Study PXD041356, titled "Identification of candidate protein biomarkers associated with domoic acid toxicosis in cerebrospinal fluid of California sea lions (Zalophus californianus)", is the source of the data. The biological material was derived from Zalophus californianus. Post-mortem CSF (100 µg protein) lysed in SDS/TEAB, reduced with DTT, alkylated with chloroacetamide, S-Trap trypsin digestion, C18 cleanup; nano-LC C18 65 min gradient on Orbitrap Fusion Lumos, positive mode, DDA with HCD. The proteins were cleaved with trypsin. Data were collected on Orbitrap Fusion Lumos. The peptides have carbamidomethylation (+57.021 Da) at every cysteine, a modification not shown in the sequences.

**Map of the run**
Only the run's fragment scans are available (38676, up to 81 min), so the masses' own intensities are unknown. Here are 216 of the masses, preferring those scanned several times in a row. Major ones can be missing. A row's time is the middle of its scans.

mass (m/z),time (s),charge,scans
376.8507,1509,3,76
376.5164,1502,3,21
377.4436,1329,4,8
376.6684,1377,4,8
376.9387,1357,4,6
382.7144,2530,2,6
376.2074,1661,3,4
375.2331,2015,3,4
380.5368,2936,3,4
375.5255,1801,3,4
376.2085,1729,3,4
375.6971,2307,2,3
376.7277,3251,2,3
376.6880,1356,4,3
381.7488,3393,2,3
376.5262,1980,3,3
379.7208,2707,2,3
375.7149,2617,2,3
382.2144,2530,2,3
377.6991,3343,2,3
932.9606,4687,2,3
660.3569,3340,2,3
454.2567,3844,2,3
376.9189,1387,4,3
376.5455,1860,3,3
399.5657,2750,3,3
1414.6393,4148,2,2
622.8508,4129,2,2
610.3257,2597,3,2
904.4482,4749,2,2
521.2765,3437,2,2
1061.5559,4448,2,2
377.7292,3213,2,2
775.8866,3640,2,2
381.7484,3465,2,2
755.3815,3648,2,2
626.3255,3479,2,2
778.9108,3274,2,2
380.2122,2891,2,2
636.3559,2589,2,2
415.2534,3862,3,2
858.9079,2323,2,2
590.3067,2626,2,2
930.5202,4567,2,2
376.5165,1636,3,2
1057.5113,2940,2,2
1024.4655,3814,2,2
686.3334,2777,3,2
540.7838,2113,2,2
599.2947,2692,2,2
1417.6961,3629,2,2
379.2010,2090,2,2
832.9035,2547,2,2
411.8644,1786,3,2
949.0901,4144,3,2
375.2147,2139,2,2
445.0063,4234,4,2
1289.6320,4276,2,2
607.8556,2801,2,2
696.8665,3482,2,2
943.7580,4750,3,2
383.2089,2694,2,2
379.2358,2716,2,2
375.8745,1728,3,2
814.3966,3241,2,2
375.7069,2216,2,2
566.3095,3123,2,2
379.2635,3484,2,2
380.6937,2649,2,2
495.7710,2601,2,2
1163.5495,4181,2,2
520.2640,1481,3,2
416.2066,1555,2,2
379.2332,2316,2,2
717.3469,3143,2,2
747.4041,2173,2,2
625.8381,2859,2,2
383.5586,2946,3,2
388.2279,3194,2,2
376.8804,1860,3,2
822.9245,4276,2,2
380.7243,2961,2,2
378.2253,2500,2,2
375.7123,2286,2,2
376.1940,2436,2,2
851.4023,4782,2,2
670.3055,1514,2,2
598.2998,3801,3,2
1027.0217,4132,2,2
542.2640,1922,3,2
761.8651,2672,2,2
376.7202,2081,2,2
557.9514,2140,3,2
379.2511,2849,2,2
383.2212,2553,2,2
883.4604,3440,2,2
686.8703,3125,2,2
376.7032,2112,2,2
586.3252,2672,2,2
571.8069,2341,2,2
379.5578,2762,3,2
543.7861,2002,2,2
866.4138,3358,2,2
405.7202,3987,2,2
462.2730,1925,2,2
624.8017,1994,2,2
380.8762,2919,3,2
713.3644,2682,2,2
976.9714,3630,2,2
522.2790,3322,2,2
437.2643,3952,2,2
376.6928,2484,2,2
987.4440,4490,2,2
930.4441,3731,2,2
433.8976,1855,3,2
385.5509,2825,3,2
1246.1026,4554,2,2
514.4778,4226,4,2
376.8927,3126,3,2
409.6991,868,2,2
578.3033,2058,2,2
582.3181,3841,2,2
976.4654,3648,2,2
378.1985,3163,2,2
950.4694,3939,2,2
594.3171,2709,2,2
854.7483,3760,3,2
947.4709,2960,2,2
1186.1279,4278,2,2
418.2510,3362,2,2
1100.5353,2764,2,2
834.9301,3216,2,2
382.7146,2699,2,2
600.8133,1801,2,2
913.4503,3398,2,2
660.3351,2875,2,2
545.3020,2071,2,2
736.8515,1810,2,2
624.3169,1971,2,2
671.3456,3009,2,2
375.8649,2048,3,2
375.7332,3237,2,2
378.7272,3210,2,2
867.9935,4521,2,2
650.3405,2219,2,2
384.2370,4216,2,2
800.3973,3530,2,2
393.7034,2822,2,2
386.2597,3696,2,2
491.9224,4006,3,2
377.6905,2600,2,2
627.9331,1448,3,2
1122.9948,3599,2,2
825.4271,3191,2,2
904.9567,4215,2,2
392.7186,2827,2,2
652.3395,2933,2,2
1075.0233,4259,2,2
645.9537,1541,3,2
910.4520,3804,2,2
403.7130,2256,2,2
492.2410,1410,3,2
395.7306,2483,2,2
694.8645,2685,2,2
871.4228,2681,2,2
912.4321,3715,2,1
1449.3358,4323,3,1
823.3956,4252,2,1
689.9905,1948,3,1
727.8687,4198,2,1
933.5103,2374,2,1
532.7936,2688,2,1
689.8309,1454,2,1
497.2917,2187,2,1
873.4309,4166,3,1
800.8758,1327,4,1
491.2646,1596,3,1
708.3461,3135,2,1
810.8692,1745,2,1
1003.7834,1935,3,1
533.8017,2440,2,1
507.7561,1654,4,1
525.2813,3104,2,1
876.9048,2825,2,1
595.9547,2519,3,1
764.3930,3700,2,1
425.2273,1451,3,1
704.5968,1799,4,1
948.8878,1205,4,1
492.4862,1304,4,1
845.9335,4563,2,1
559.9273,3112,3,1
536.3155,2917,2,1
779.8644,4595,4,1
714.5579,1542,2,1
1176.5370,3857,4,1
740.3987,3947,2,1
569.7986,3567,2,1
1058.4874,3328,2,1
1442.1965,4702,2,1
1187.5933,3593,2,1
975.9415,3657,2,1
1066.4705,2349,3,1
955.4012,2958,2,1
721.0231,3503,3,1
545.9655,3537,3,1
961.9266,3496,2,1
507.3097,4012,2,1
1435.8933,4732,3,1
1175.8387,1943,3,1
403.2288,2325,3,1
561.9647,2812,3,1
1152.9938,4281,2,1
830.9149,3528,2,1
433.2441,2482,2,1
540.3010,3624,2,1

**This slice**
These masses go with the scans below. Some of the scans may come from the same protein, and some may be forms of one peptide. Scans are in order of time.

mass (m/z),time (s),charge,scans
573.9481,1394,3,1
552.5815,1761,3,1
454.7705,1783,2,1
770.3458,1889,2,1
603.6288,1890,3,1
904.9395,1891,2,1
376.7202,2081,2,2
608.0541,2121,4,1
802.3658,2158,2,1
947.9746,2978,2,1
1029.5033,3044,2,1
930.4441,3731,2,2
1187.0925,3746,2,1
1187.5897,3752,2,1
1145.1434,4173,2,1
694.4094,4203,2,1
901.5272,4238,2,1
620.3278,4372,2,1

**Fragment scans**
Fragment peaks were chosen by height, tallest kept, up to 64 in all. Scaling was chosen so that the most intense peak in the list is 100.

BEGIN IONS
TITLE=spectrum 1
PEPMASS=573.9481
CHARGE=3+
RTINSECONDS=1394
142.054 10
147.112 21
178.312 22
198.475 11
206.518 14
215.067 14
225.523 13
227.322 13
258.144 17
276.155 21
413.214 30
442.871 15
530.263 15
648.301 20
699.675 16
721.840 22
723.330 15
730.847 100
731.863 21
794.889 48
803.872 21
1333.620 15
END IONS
Assignment: none found

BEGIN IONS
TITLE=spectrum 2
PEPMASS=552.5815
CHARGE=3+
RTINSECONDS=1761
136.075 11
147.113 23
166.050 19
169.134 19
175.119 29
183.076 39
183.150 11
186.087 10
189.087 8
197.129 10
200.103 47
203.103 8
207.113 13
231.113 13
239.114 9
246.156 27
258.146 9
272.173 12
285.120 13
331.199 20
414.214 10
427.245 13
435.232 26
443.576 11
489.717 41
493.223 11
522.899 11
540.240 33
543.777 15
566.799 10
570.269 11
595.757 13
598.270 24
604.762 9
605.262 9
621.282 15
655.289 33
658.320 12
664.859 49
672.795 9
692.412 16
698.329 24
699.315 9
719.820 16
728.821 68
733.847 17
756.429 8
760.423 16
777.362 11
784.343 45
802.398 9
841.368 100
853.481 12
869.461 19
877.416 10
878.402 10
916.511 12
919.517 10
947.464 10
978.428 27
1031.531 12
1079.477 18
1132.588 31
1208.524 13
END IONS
Assignment: AQFTETHGYQCSAR
Certainty: secure
Protein: Macrophage colony-stimulating factor 1 receptor (CSF1R, A0A6J2DXF5)
Identified fragments: 136.075 Y immonium; 175.119 y1; 183.076 b2-NH3; 200.103 b2; 239.114 TH internal; 246.156 y2; 489.717 y8++; 493.223 y4; 540.240 y9++; 595.757 y10-H2O++; 604.762 y10++; 605.262 y10++ M+1; 621.282 y5; 655.289 y11++; 719.820 y12-H2O++; 728.821 y12++; 784.343 y6; 841.368 y7; 978.428 y8; 1079.477 y9; 1208.524 y10

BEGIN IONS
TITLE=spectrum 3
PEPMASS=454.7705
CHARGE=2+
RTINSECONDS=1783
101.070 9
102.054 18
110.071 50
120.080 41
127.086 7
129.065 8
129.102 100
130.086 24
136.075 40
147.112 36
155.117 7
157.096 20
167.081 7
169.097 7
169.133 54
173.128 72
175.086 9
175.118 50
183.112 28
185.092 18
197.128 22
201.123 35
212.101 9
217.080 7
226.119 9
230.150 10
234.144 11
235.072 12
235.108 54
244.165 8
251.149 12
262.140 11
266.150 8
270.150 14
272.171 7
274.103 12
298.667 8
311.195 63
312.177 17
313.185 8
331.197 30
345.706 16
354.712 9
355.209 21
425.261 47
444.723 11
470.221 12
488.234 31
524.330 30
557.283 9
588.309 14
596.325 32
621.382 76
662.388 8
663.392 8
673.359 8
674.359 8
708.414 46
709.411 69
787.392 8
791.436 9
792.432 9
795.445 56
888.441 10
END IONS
Assignment: LSSPVLHR
Certainty: secure
Protein: Drebrin (DBN1, A0A6J2E7G4)
Identified fragments: 110.071 H immonium; 157.096 SP-CO internal; 167.081 SP-H2O internal; 169.133 PV-CO internal; 173.128 a2; 175.118 y1; 183.112 b2-H2O; 185.092 SP internal; 197.128 PV internal; 201.123 b2; 251.149 LH internal; 311.195 y5++; 312.177 y2; 345.706 y6-H2O++; 354.712 y6++; 425.261 y3; 524.330 y4; 621.382 y5; 708.414 y6; 795.445 y7

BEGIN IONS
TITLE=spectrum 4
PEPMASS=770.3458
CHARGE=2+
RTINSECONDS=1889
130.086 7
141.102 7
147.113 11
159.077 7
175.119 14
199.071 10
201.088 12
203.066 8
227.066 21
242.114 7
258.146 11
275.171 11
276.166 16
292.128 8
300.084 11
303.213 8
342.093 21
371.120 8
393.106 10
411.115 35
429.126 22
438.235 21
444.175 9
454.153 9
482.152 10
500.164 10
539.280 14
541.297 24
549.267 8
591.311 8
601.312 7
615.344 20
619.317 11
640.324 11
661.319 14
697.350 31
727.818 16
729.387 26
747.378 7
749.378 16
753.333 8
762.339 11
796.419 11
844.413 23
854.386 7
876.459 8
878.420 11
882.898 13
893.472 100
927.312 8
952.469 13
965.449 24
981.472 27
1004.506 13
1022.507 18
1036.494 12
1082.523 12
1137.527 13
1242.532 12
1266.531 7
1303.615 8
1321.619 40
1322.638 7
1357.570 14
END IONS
Assignment: EDDSAEPVGTTYQK
Certainty: secure
Protein: Drebrin (DBN1, A0A6J2E7G4)
Identified fragments: 130.086 y1-NH3; 147.113 y1; 227.066 b2-H2O; 258.146 y2-NH3; 275.171 y2; 342.093 b3-H2O; 429.126 b4-H2O; 438.235 y3; 500.164 b5-H2O; 539.280 y4; 640.324 y5; 697.350 y6; 796.419 y7; 893.472 y8; 1004.506 y9-H2O; 1022.507 y9
Likely also present: TGGPAYGPSSDPSTASETESEKR/3 at m/z 771.02, with 159.077 b2; 175.119 y1; 303.213 y2; 749.378 y6; 878.420 y7; 965.449 y8; 1036.494 y9; 1321.619 y12

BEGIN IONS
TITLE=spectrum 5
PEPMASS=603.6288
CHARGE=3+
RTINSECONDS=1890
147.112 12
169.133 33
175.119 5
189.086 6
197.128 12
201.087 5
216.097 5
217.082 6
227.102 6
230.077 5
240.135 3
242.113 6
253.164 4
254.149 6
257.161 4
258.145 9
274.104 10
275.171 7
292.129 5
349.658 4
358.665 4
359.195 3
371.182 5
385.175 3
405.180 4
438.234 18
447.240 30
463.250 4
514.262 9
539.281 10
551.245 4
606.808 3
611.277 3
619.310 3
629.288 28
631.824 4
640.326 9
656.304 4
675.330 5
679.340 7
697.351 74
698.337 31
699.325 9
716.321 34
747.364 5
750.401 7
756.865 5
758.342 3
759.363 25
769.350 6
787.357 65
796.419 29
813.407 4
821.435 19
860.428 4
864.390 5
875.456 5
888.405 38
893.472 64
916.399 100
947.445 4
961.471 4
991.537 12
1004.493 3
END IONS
Against scan 4, this peptide measures about 269.19 Da heavier. Shared peaks include that scan's y1, y2, y3, y4, y5, y6, y7 and y8.
Assignment: LREDDSAEPVGTTYQK
Certainty: secure
Protein: Drebrin (DBN1, A0A6J2E7G4)
Identified fragments: 147.112 y1; 169.133 PV-CO internal; 197.128 PV internal; 201.087 AE internal; 227.102 EP internal; 253.164 b2-NH3; 254.149 PVG internal; 257.161 y2-H2O; 258.145 y2-NH3; 274.104 DSA internal; 275.171 y2; 292.129 YQ internal; 349.658 b6-H2O++; 358.665 b6++; 385.175 b7-H2O++; 438.234 y3; 447.240 y8++; 514.262 b4; 539.281 y4; 611.277 b5-H2O; 619.310 PVGTTY internal; 629.288 b5; 640.326 y5; 679.340 y6-H2O; 697.351 y6; 716.321 b6; 759.363 a7; 769.350 b7-H2O; 787.357 b7; 796.419 y7; 875.456 y8-H2O; 888.405 a8; 893.472 y8; 916.399 b8

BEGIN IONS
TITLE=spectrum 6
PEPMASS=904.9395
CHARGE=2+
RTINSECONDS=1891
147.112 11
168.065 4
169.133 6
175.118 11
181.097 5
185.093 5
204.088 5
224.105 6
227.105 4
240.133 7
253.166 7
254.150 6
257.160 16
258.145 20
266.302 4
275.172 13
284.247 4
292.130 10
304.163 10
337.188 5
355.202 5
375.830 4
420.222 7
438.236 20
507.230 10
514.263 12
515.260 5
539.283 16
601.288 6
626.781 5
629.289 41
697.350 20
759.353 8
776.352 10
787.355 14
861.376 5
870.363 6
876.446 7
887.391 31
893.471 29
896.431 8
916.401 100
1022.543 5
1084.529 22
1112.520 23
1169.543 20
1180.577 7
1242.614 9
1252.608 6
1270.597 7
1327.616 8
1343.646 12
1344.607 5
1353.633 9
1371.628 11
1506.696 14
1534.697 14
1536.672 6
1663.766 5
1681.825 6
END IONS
The same neutral mass as scan 5, at another charge and at about the same time. Recurring here: scan 5's b7, b8, y1, y2, y3, y4, y6 and y8.
Assignment: LREDDSAEPVGTTYQK
Certainty: secure
Protein: Drebrin (DBN1, A0A6J2E7G4)
Identified fragments: 147.112 y1; 253.166 b2-NH3; 254.150 PVG internal; 257.160 y2-H2O; 258.145 y2-NH3; 275.172 y2; 292.130 YQ internal; 420.222 y3-H2O; 438.236 y3; 507.230 b9++; 514.263 b4; 539.283 y4; 629.289 b5; 697.350 y6; 787.355 b7; 876.446 y8-NH3; 893.471 y8; 896.431 parent-NH3++; 916.401 b8; 1084.529 a10; 1112.520 b10; 1169.543 b11; 1180.577 y11; 1270.597 b12; 1343.646 a13; 1353.633 b13-H2O; 1371.628 b13; 1534.697 b14

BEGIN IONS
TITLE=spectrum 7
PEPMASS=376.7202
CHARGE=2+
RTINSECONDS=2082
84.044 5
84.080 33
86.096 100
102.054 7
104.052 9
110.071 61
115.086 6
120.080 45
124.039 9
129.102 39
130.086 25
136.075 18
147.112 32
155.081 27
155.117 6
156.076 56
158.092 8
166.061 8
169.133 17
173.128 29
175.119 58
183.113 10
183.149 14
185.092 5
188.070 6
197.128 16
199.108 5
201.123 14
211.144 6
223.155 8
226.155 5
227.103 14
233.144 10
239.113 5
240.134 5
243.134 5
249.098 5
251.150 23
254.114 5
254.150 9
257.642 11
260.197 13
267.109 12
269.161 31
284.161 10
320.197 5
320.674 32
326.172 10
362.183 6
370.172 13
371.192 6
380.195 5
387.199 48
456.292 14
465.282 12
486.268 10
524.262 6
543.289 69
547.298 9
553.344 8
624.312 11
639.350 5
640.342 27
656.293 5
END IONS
Against scan 3, the neutral mass is about 156.10 Da lighter. Recurring here: that scan's b2. Moved by the same mass, divided by the ion's charge: that scan's y2 to 156.076 (y1 here), y3 to 269.161 (y2 here), y5 to 465.282 (y4 here), y5++ to 233.144 (y4++ here), y7 to 639.350 (y6 here).
Assignment: LSSPVLH
Certainty: probable
Protein: Drebrin (DBN1, A0A6J2E7G4)
Identified fragments: 86.096 L/I immonium; 110.071 H immonium; 156.076 y1; 173.128 a2; 183.113 b2-H2O; 201.123 b2; 233.144 y4++; 251.150 y2-H2O; 269.161 y2; 284.161 SPV internal; 371.192 SSPV internal; 465.282 y4; 639.350 y6

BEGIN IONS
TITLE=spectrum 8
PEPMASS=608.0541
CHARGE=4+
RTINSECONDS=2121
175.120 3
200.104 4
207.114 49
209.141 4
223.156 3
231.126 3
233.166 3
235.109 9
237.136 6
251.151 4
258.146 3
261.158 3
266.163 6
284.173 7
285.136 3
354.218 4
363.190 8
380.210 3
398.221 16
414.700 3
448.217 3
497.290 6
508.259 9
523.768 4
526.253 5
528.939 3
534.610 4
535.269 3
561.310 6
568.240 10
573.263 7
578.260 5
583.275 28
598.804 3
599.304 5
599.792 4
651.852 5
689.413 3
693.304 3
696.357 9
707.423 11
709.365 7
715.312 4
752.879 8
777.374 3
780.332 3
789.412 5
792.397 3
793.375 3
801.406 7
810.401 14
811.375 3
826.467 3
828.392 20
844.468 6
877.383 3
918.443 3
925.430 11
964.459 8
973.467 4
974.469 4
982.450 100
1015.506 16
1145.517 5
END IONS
Assignment: LFHVSEDPSDSNEKHPNLVHK
Certainty: secure
Protein: Glycogen debranching enzyme (AGL, A0A6J2CAC4)
Identified fragments: 233.166 a2; 261.158 b2; 266.163 y2-H2O; 284.173 y2; 354.218 y6++; 380.210 b3-H2O; 398.221 b3; 414.700 b7++; 497.290 b4; 534.610 y14+++; 651.852 y11++; 707.423 y6; 709.365 y12++; 752.879 y13++; 792.397 y14-H2O++; 793.375 b14++; 801.406 y14++; 828.392 b7; 844.468 y7; 925.430 b8
Likely also present: AYGDNIGYSEK/2 at m/z 608.78, with 235.109 b2; 363.190 y3; 526.253 y4; 583.275 y5; 696.357 y6; 810.401 y7; 982.450 y9; 1145.517 y10

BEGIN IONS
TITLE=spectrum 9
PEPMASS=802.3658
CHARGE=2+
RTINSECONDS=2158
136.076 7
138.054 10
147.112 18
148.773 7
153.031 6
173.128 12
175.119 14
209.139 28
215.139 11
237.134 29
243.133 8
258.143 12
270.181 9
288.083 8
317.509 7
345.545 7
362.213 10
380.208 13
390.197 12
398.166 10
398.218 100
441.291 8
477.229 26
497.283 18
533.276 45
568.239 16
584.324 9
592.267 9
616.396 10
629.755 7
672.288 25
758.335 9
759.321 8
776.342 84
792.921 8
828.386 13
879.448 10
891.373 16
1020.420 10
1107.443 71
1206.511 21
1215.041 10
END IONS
Relative to scan 8, the neutral mass is about 825.47 Da lighter. Shared peaks include that scan's b3, b4 and b7.
Assignment: LFHVSEDPSDSNEK
Certainty: secure
Protein: Glycogen debranching enzyme (AGL, A0A6J2CAC4)
Identified fragments: 147.112 y1; 209.139 HV-CO internal; 237.134 HV internal; 258.143 y2-H2O; 380.208 b3-H2O; 390.197 y3; 398.218 b3; 477.229 y4; 497.283 b4; 584.324 b5; 592.267 y5; 672.288 y12++; 758.335 y7-H2O; 759.321 y7-NH3; 776.342 y7; 828.386 b7; 891.373 y8; 1020.420 y9; 1107.443 y10; 1206.511 y11

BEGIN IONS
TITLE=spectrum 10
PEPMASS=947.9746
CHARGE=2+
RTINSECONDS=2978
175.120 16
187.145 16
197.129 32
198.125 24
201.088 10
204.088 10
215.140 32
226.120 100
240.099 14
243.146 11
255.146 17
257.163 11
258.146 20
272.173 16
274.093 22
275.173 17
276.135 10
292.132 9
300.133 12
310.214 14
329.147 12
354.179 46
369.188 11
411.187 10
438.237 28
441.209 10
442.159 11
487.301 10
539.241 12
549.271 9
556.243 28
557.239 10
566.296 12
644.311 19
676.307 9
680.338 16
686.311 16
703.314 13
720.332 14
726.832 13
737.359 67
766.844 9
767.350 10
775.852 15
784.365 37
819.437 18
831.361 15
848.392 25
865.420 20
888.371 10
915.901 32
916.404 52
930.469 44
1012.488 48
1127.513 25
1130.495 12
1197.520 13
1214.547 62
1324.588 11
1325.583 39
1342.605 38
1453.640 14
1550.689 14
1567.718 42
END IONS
Assignment: LTIPQQSDFQGNQYQK
Certainty: secure
Protein: Macrophage colony-stimulating factor 1 receptor (CSF1R, A0A6J2DXF5)
Identified fragments: 187.145 a2; 197.129 b2-H2O; 198.125 PQ-CO internal; 215.140 b2; 226.120 PQ internal; 257.163 y2-H2O; 258.146 y2-NH3; 275.173 y2; 276.135 FQ internal; 292.132 QY internal; 300.133 QGN internal; 310.214 b3-H2O; 354.179 PQQ internal; 438.237 y3; 441.209 PQQS internal; 549.271 y4-NH3; 566.296 y4; 680.338 y5; 720.332 y6-NH3; 726.832 y12-H2O++; 737.359 y6; 775.852 y13-NH3++; 784.365 y13++; 848.392 y7-NH3; 865.420 y7; 1012.488 y8; 1127.513 y9; 1197.520 y10-NH3; 1214.547 y10; 1324.588 y11-H2O; 1325.583 y11-NH3; 1342.605 y11; 1453.640 y12-NH3; 1550.689 y13-NH3; 1567.718 y13

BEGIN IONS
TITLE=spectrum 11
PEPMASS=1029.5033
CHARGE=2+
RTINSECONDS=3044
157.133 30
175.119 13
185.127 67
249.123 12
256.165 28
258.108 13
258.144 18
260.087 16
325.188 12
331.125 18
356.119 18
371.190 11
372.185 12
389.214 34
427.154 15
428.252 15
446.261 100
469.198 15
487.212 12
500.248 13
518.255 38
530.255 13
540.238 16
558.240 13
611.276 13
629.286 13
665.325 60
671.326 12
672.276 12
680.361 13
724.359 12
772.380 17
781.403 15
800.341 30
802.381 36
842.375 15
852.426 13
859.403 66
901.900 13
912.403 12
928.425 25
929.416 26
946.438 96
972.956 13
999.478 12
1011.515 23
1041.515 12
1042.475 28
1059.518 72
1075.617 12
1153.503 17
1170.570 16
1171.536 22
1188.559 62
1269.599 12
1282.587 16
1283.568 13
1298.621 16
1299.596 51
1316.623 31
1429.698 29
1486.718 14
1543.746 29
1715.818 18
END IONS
Assignment: LAASGDGGLQELSGHFENQK
Certainty: secure
Protein: Drebrin (DBN1, A0A6J2E7G4)
Identified fragments: 157.133 a2; 185.127 b2; 256.165 b3; 258.108 QE internal; 258.144 y2-NH3; 260.087 SGD internal; 325.188 b4-H2O; 331.125 ASGD internal; 371.190 LQE internal; 372.185 y3-NH3; 389.214 y3; 500.248 y4-H2O; 518.255 y4; 611.276 b8-H2O; 629.286 b8; 665.325 y5; 724.359 b9-H2O; 772.380 y14++; 802.381 y6; 842.375 y7-NH3; 852.426 b10-H2O; 859.403 y7; 928.425 y8-H2O; 929.416 y8-NH3; 946.438 y8; 972.956 y19++; 999.478 b11; 1041.515 y9-H2O; 1059.518 y9; 1171.536 y10-NH3; 1188.559 y10; 1298.621 y11-H2O; 1299.596 y11-NH3; 1316.623 y11; 1429.698 y12; 1486.718 y13; 1543.746 y14; 1715.818 y16

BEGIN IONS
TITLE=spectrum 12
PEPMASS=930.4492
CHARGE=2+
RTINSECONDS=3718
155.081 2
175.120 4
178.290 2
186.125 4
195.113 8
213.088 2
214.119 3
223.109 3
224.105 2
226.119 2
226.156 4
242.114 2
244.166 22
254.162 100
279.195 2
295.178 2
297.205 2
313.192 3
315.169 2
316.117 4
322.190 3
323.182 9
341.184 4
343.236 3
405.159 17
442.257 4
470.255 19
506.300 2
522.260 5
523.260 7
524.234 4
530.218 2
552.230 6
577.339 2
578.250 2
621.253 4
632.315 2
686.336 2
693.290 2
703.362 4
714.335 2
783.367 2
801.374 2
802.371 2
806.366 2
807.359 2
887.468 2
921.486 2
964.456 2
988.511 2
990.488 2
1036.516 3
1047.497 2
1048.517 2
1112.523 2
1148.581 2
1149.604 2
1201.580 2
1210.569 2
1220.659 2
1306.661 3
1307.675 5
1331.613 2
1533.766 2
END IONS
Assignment: not identified

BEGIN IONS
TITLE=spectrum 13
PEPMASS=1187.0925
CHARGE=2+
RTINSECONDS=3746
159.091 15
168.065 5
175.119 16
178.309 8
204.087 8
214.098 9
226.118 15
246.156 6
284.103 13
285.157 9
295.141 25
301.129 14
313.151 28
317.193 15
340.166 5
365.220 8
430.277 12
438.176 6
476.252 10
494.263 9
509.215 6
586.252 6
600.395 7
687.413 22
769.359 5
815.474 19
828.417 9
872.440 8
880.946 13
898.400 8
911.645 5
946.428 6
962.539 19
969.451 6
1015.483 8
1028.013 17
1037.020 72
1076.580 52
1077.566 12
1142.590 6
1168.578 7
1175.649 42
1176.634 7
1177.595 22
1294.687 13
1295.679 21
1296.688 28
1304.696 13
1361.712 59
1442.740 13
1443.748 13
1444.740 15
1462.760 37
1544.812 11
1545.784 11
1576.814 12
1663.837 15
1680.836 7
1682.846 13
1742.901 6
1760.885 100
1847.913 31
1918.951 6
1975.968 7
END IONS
Assignment: WNPGASPSNTGEVNFQSGIIAAR
Certainty: secure
Protein: Glycogen debranching enzyme (AGL, A0A6J2CAC4)
Identified fragments: 159.091 W immonium; 175.119 y1; 226.118 PGA internal; 246.156 y2; 284.103 b2-NH3; 301.129 b2; 313.151 PGAS internal; 317.193 y3; 430.277 y4; 438.176 b4-NH3; 509.215 b5-NH3; 687.413 y7; 815.474 y8; 872.440 y17-NH3++; 880.946 y17++; 962.539 y9; 1028.013 y21-H2O++; 1037.020 y21++; 1076.580 y10; 1175.649 y11; 1304.696 y12; 1361.712 y13; 1444.740 y14-H2O; 1462.760 y14; 1576.814 y15; 1663.837 y16; 1760.885 y17; 1847.913 y18; 1918.951 y19; 1975.968 y20

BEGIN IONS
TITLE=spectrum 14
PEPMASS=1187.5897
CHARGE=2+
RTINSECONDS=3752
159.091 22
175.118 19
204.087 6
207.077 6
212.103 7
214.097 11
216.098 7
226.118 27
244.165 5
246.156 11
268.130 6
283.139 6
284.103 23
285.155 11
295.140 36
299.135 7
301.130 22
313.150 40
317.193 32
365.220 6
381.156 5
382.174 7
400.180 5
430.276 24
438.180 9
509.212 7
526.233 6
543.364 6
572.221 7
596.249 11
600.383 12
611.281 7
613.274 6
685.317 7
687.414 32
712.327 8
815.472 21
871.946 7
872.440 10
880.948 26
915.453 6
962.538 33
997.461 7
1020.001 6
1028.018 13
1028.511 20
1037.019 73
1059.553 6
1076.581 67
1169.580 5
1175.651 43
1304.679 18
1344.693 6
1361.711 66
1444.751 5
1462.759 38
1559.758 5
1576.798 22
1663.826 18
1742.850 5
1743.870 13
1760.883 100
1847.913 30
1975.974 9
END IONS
Assignment: WNPGASPSNTGEVNFQSGIIAAR picked at isotope +1
Certainty: secure
Protein: Glycogen debranching enzyme (AGL, A0A6J2CAC4)
Identified fragments: 159.091 W immonium; 175.118 y1; 212.103 NP internal; 216.098 NT internal; 226.118 PGA internal; 246.156 y2; 284.103 b2-NH3; 299.135 PSN internal; 301.130 b2; 313.150 PGAS internal; 317.193 y3; 381.156 b3-NH3; 400.180 PSNT internal; 430.276 y4; 438.180 b4-NH3; 509.212 b5-NH3; 526.233 b5; 543.364 y5; 596.249 b6-NH3; 600.383 y6; 613.274 b6; 687.414 y7; 815.472 y8; 871.946 y17-H2O++; 872.440 y17-NH3++; 880.948 y17++; 915.453 y18-H2O++; 962.538 y9; 1028.018 y21-H2O++; 1028.511 y21-NH3++; 1037.019 y21++; 1059.553 y10-NH3; 1076.581 y10; 1175.651 y11; 1304.679 y12; 1344.693 y13-NH3; 1361.711 y13; 1444.751 y14-H2O; 1462.759 y14; 1559.758 y15-NH3; 1576.798 y15; 1663.826 y16; 1743.870 y17-NH3; 1760.883 y17; 1847.913 y18; 1975.974 y20

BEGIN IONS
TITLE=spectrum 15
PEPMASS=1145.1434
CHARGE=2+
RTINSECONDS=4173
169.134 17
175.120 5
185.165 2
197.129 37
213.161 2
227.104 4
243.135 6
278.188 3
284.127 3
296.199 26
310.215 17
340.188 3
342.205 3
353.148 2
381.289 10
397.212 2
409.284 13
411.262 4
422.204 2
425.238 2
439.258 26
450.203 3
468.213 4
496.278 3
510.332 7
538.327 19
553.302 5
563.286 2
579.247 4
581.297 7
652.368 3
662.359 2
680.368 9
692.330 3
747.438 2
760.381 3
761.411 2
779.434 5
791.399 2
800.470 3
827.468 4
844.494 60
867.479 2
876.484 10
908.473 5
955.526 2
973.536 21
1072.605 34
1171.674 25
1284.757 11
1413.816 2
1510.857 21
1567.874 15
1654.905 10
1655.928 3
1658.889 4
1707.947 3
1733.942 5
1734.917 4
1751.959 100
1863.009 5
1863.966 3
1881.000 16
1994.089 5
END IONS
Assignment: VPVIEPSGPELVVEPGTTVTLR
Certainty: secure
Protein: Macrophage colony-stimulating factor 1 receptor (CSF1R, A0A6J2DXF5)
Identified fragments: 169.134 a2; 175.120 y1; 185.165 VI-CO internal; 197.129 b2; 213.161 VI internal; 227.104 EP internal; 243.135 IE internal; 278.188 b3-H2O; 284.127 GPE internal; 296.199 b3; 310.215 PVI internal; 340.188 IEP internal; 342.205 VIE internal; 381.289 a4; 397.212 GPEL internal; 409.284 b4; 439.258 PVIE internal; 468.213 PSGPE internal; 510.332 a5; 538.327 b5; 581.297 PSGPEL internal; 747.438 y7; 779.434 b8; 827.468 y8-NH3; 844.494 y8; 867.479 y17-H2O++; 876.484 b9; 955.526 y9-H2O; 973.536 y9; 1072.605 y10; 1171.674 y11; 1284.757 y12; 1413.816 y13; 1510.857 y14; 1567.874 y15; 1654.905 y16; 1733.942 y17-H2O; 1751.959 y17; 1863.009 y18-H2O; 1863.966 y18-NH3; 1881.000 y18; 1994.089 y19

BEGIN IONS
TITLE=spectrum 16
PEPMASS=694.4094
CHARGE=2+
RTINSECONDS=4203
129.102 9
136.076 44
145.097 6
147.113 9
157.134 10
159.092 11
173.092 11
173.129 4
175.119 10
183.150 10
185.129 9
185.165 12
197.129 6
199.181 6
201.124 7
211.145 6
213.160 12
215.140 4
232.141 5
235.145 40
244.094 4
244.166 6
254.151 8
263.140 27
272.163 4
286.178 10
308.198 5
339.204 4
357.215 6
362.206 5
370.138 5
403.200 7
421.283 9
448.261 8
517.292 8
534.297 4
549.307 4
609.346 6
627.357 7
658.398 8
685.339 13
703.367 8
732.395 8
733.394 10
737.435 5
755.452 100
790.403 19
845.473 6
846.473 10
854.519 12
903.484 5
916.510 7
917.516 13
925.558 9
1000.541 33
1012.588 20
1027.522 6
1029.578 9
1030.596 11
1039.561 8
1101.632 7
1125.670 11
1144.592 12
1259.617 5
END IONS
Assignment: YVISAVPPILGMK
Certainty: secure
Protein: Amine oxidase (MAOB, A0A6J2EFH3)
Identified fragments: 129.102 y1-H2O; 136.076 Y immonium; 147.113 y1; 173.129 IS-CO internal; 183.150 PI-CO internal; 185.165 VI-CO internal; 197.129 VP internal; 201.124 IS internal; 211.145 PI internal; 213.160 VI internal; 235.145 a2; 254.151 ISA-H2O internal; 263.140 b2; 272.163 ISA internal; 308.198 PPI internal; 421.283 PPIL internal; 448.261 y4; 534.297 b5; 609.346 PPILGM internal; 658.398 y6; 755.452 y7; 854.519 y8; 925.558 y9; 1012.588 y10; 1125.670 y11

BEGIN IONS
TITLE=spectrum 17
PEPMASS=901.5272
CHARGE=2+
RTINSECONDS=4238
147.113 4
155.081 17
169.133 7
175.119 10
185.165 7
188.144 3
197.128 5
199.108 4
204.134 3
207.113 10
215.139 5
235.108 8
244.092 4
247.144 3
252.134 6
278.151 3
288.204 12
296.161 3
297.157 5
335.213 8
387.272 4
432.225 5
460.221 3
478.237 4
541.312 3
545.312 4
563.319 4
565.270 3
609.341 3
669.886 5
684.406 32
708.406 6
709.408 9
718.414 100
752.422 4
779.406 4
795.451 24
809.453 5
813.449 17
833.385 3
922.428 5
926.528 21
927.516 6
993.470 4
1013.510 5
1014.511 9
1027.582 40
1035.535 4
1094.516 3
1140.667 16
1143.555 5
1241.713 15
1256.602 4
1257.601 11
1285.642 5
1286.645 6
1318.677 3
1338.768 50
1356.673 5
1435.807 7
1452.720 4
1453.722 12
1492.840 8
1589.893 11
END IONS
Assignment: VIPGPPTLTLEPAELVR
Certainty: secure
Protein: Macrophage colony-stimulating factor 1 receptor (CSF1R, A0A6J2DXF5)
Identified fragments: 155.081 PG internal; 175.119 y1; 185.165 a2; 197.128 TL-H2O internal; 199.108 PT internal; 215.139 TL internal; 252.134 PGP internal; 278.151 PPT-H2O internal; 296.161 PPT internal; 387.272 y3; 563.319 PGPPTL internal; 669.886 y12++; 684.406 y6; 709.408 y13-H2O++; 718.414 y13++; 795.451 y15++; 813.449 y7; 926.528 y8; 1027.582 y9; 1140.667 y10; 1241.713 y11; 1338.768 y12; 1435.807 y13; 1492.840 y14; 1589.893 y15

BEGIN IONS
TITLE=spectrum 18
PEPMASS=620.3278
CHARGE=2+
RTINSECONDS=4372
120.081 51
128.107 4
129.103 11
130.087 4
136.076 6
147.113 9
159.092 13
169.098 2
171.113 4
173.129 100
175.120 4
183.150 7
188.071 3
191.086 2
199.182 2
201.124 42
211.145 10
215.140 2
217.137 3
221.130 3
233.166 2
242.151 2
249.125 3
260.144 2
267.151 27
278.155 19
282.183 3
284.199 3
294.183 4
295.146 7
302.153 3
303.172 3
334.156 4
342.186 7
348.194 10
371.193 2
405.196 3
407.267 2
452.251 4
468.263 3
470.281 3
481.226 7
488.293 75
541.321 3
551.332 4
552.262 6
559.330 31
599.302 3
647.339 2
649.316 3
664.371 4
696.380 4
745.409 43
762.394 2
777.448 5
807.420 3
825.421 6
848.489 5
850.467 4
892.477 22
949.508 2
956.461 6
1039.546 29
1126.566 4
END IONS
Assignment: LGLMEMISFAK
Certainty: favoured
Alternative assignments: LGLMEM[Oxidation]IAFAK (outside chance)
Protein: Glycerol-3-phosphate dehydrogenase [NAD(+)] (GPD1, A0A6J2D250), if the peptide is right
Identified fragments (first sequence): 120.081 F immonium; 129.103 y1-H2O; 130.087 y1-NH3; 147.113 y1; 171.113 b2; 201.124 y2-NH3; 284.199 b3; 302.153 GLM internal; 348.194 y3-NH3; 452.251 y4; 696.380 y6; 825.421 y7; 956.461 y8; 1126.566 y10
Likely also present: TVFFWAPIMK/2 at m/z 620.34, with 278.155 y2; 488.293 y4; 559.330 y5; 745.409 y6; 892.477 y7; 1039.546 y8

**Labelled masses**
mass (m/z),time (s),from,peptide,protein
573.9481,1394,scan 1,unknown,-
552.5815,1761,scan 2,AQFTETHGYQCSAR,CSF1R
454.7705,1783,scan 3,LSSPVLHR,DBN1
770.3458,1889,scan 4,EDDSAEPVGTTYQK,DBN1
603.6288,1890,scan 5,LREDDSAEPVGTTYQK,DBN1
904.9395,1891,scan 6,LREDDSAEPVGTTYQK,DBN1
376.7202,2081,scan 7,LSSPVLH,DBN1
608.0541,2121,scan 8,LFHVSEDPSDSNEKHPNLVHK,AGL
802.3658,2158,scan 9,LFHVSEDPSDSNEK,AGL
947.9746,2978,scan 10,LTIPQQSDFQGNQYQK,CSF1R
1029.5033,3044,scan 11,LAASGDGGLQELSGHFENQK,DBN1
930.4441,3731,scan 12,unknown,-
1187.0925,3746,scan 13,WNPGASPSNTGEVNFQSGIIAAR,AGL
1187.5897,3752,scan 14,WNPGASPSNTGEVNFQSGIIAAR picked at isotope +1,AGL
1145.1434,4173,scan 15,VPVIEPSGPELVVEPGTTVTLR,CSF1R
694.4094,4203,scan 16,YVISAVPPILGMK,MAOB
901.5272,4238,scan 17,VIPGPPTLTLEPAELVR,CSF1R
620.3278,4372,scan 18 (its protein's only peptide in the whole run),LGLMEMISFAK (uncertain),"GPD1, if the peptide is right (rests on one peptide)"

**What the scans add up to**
- Scans 2, 10, 15 and 17: 4 peptides of Macrophage colony-stimulating factor 1 receptor (CSF1R, A0A6J2DXF5). These scans cover residues 20-41, 167-180, 198-214 and 244-259 of its 966 residues.
- Scans 3, 4, 5, 6, 7 and 11: 5 peptides of Drebrin (DBN1, A0A6J2E7G4). These scans cover residues 43-62, 140-147 and 150-165 of its 698 residues.
- Scans 8, 9, 13 and 14: 3 peptides of Glycogen debranching enzyme (AGL, A0A6J2CAC4). These scans cover residues 681-703 and 1339-1359 of its 1533 residues.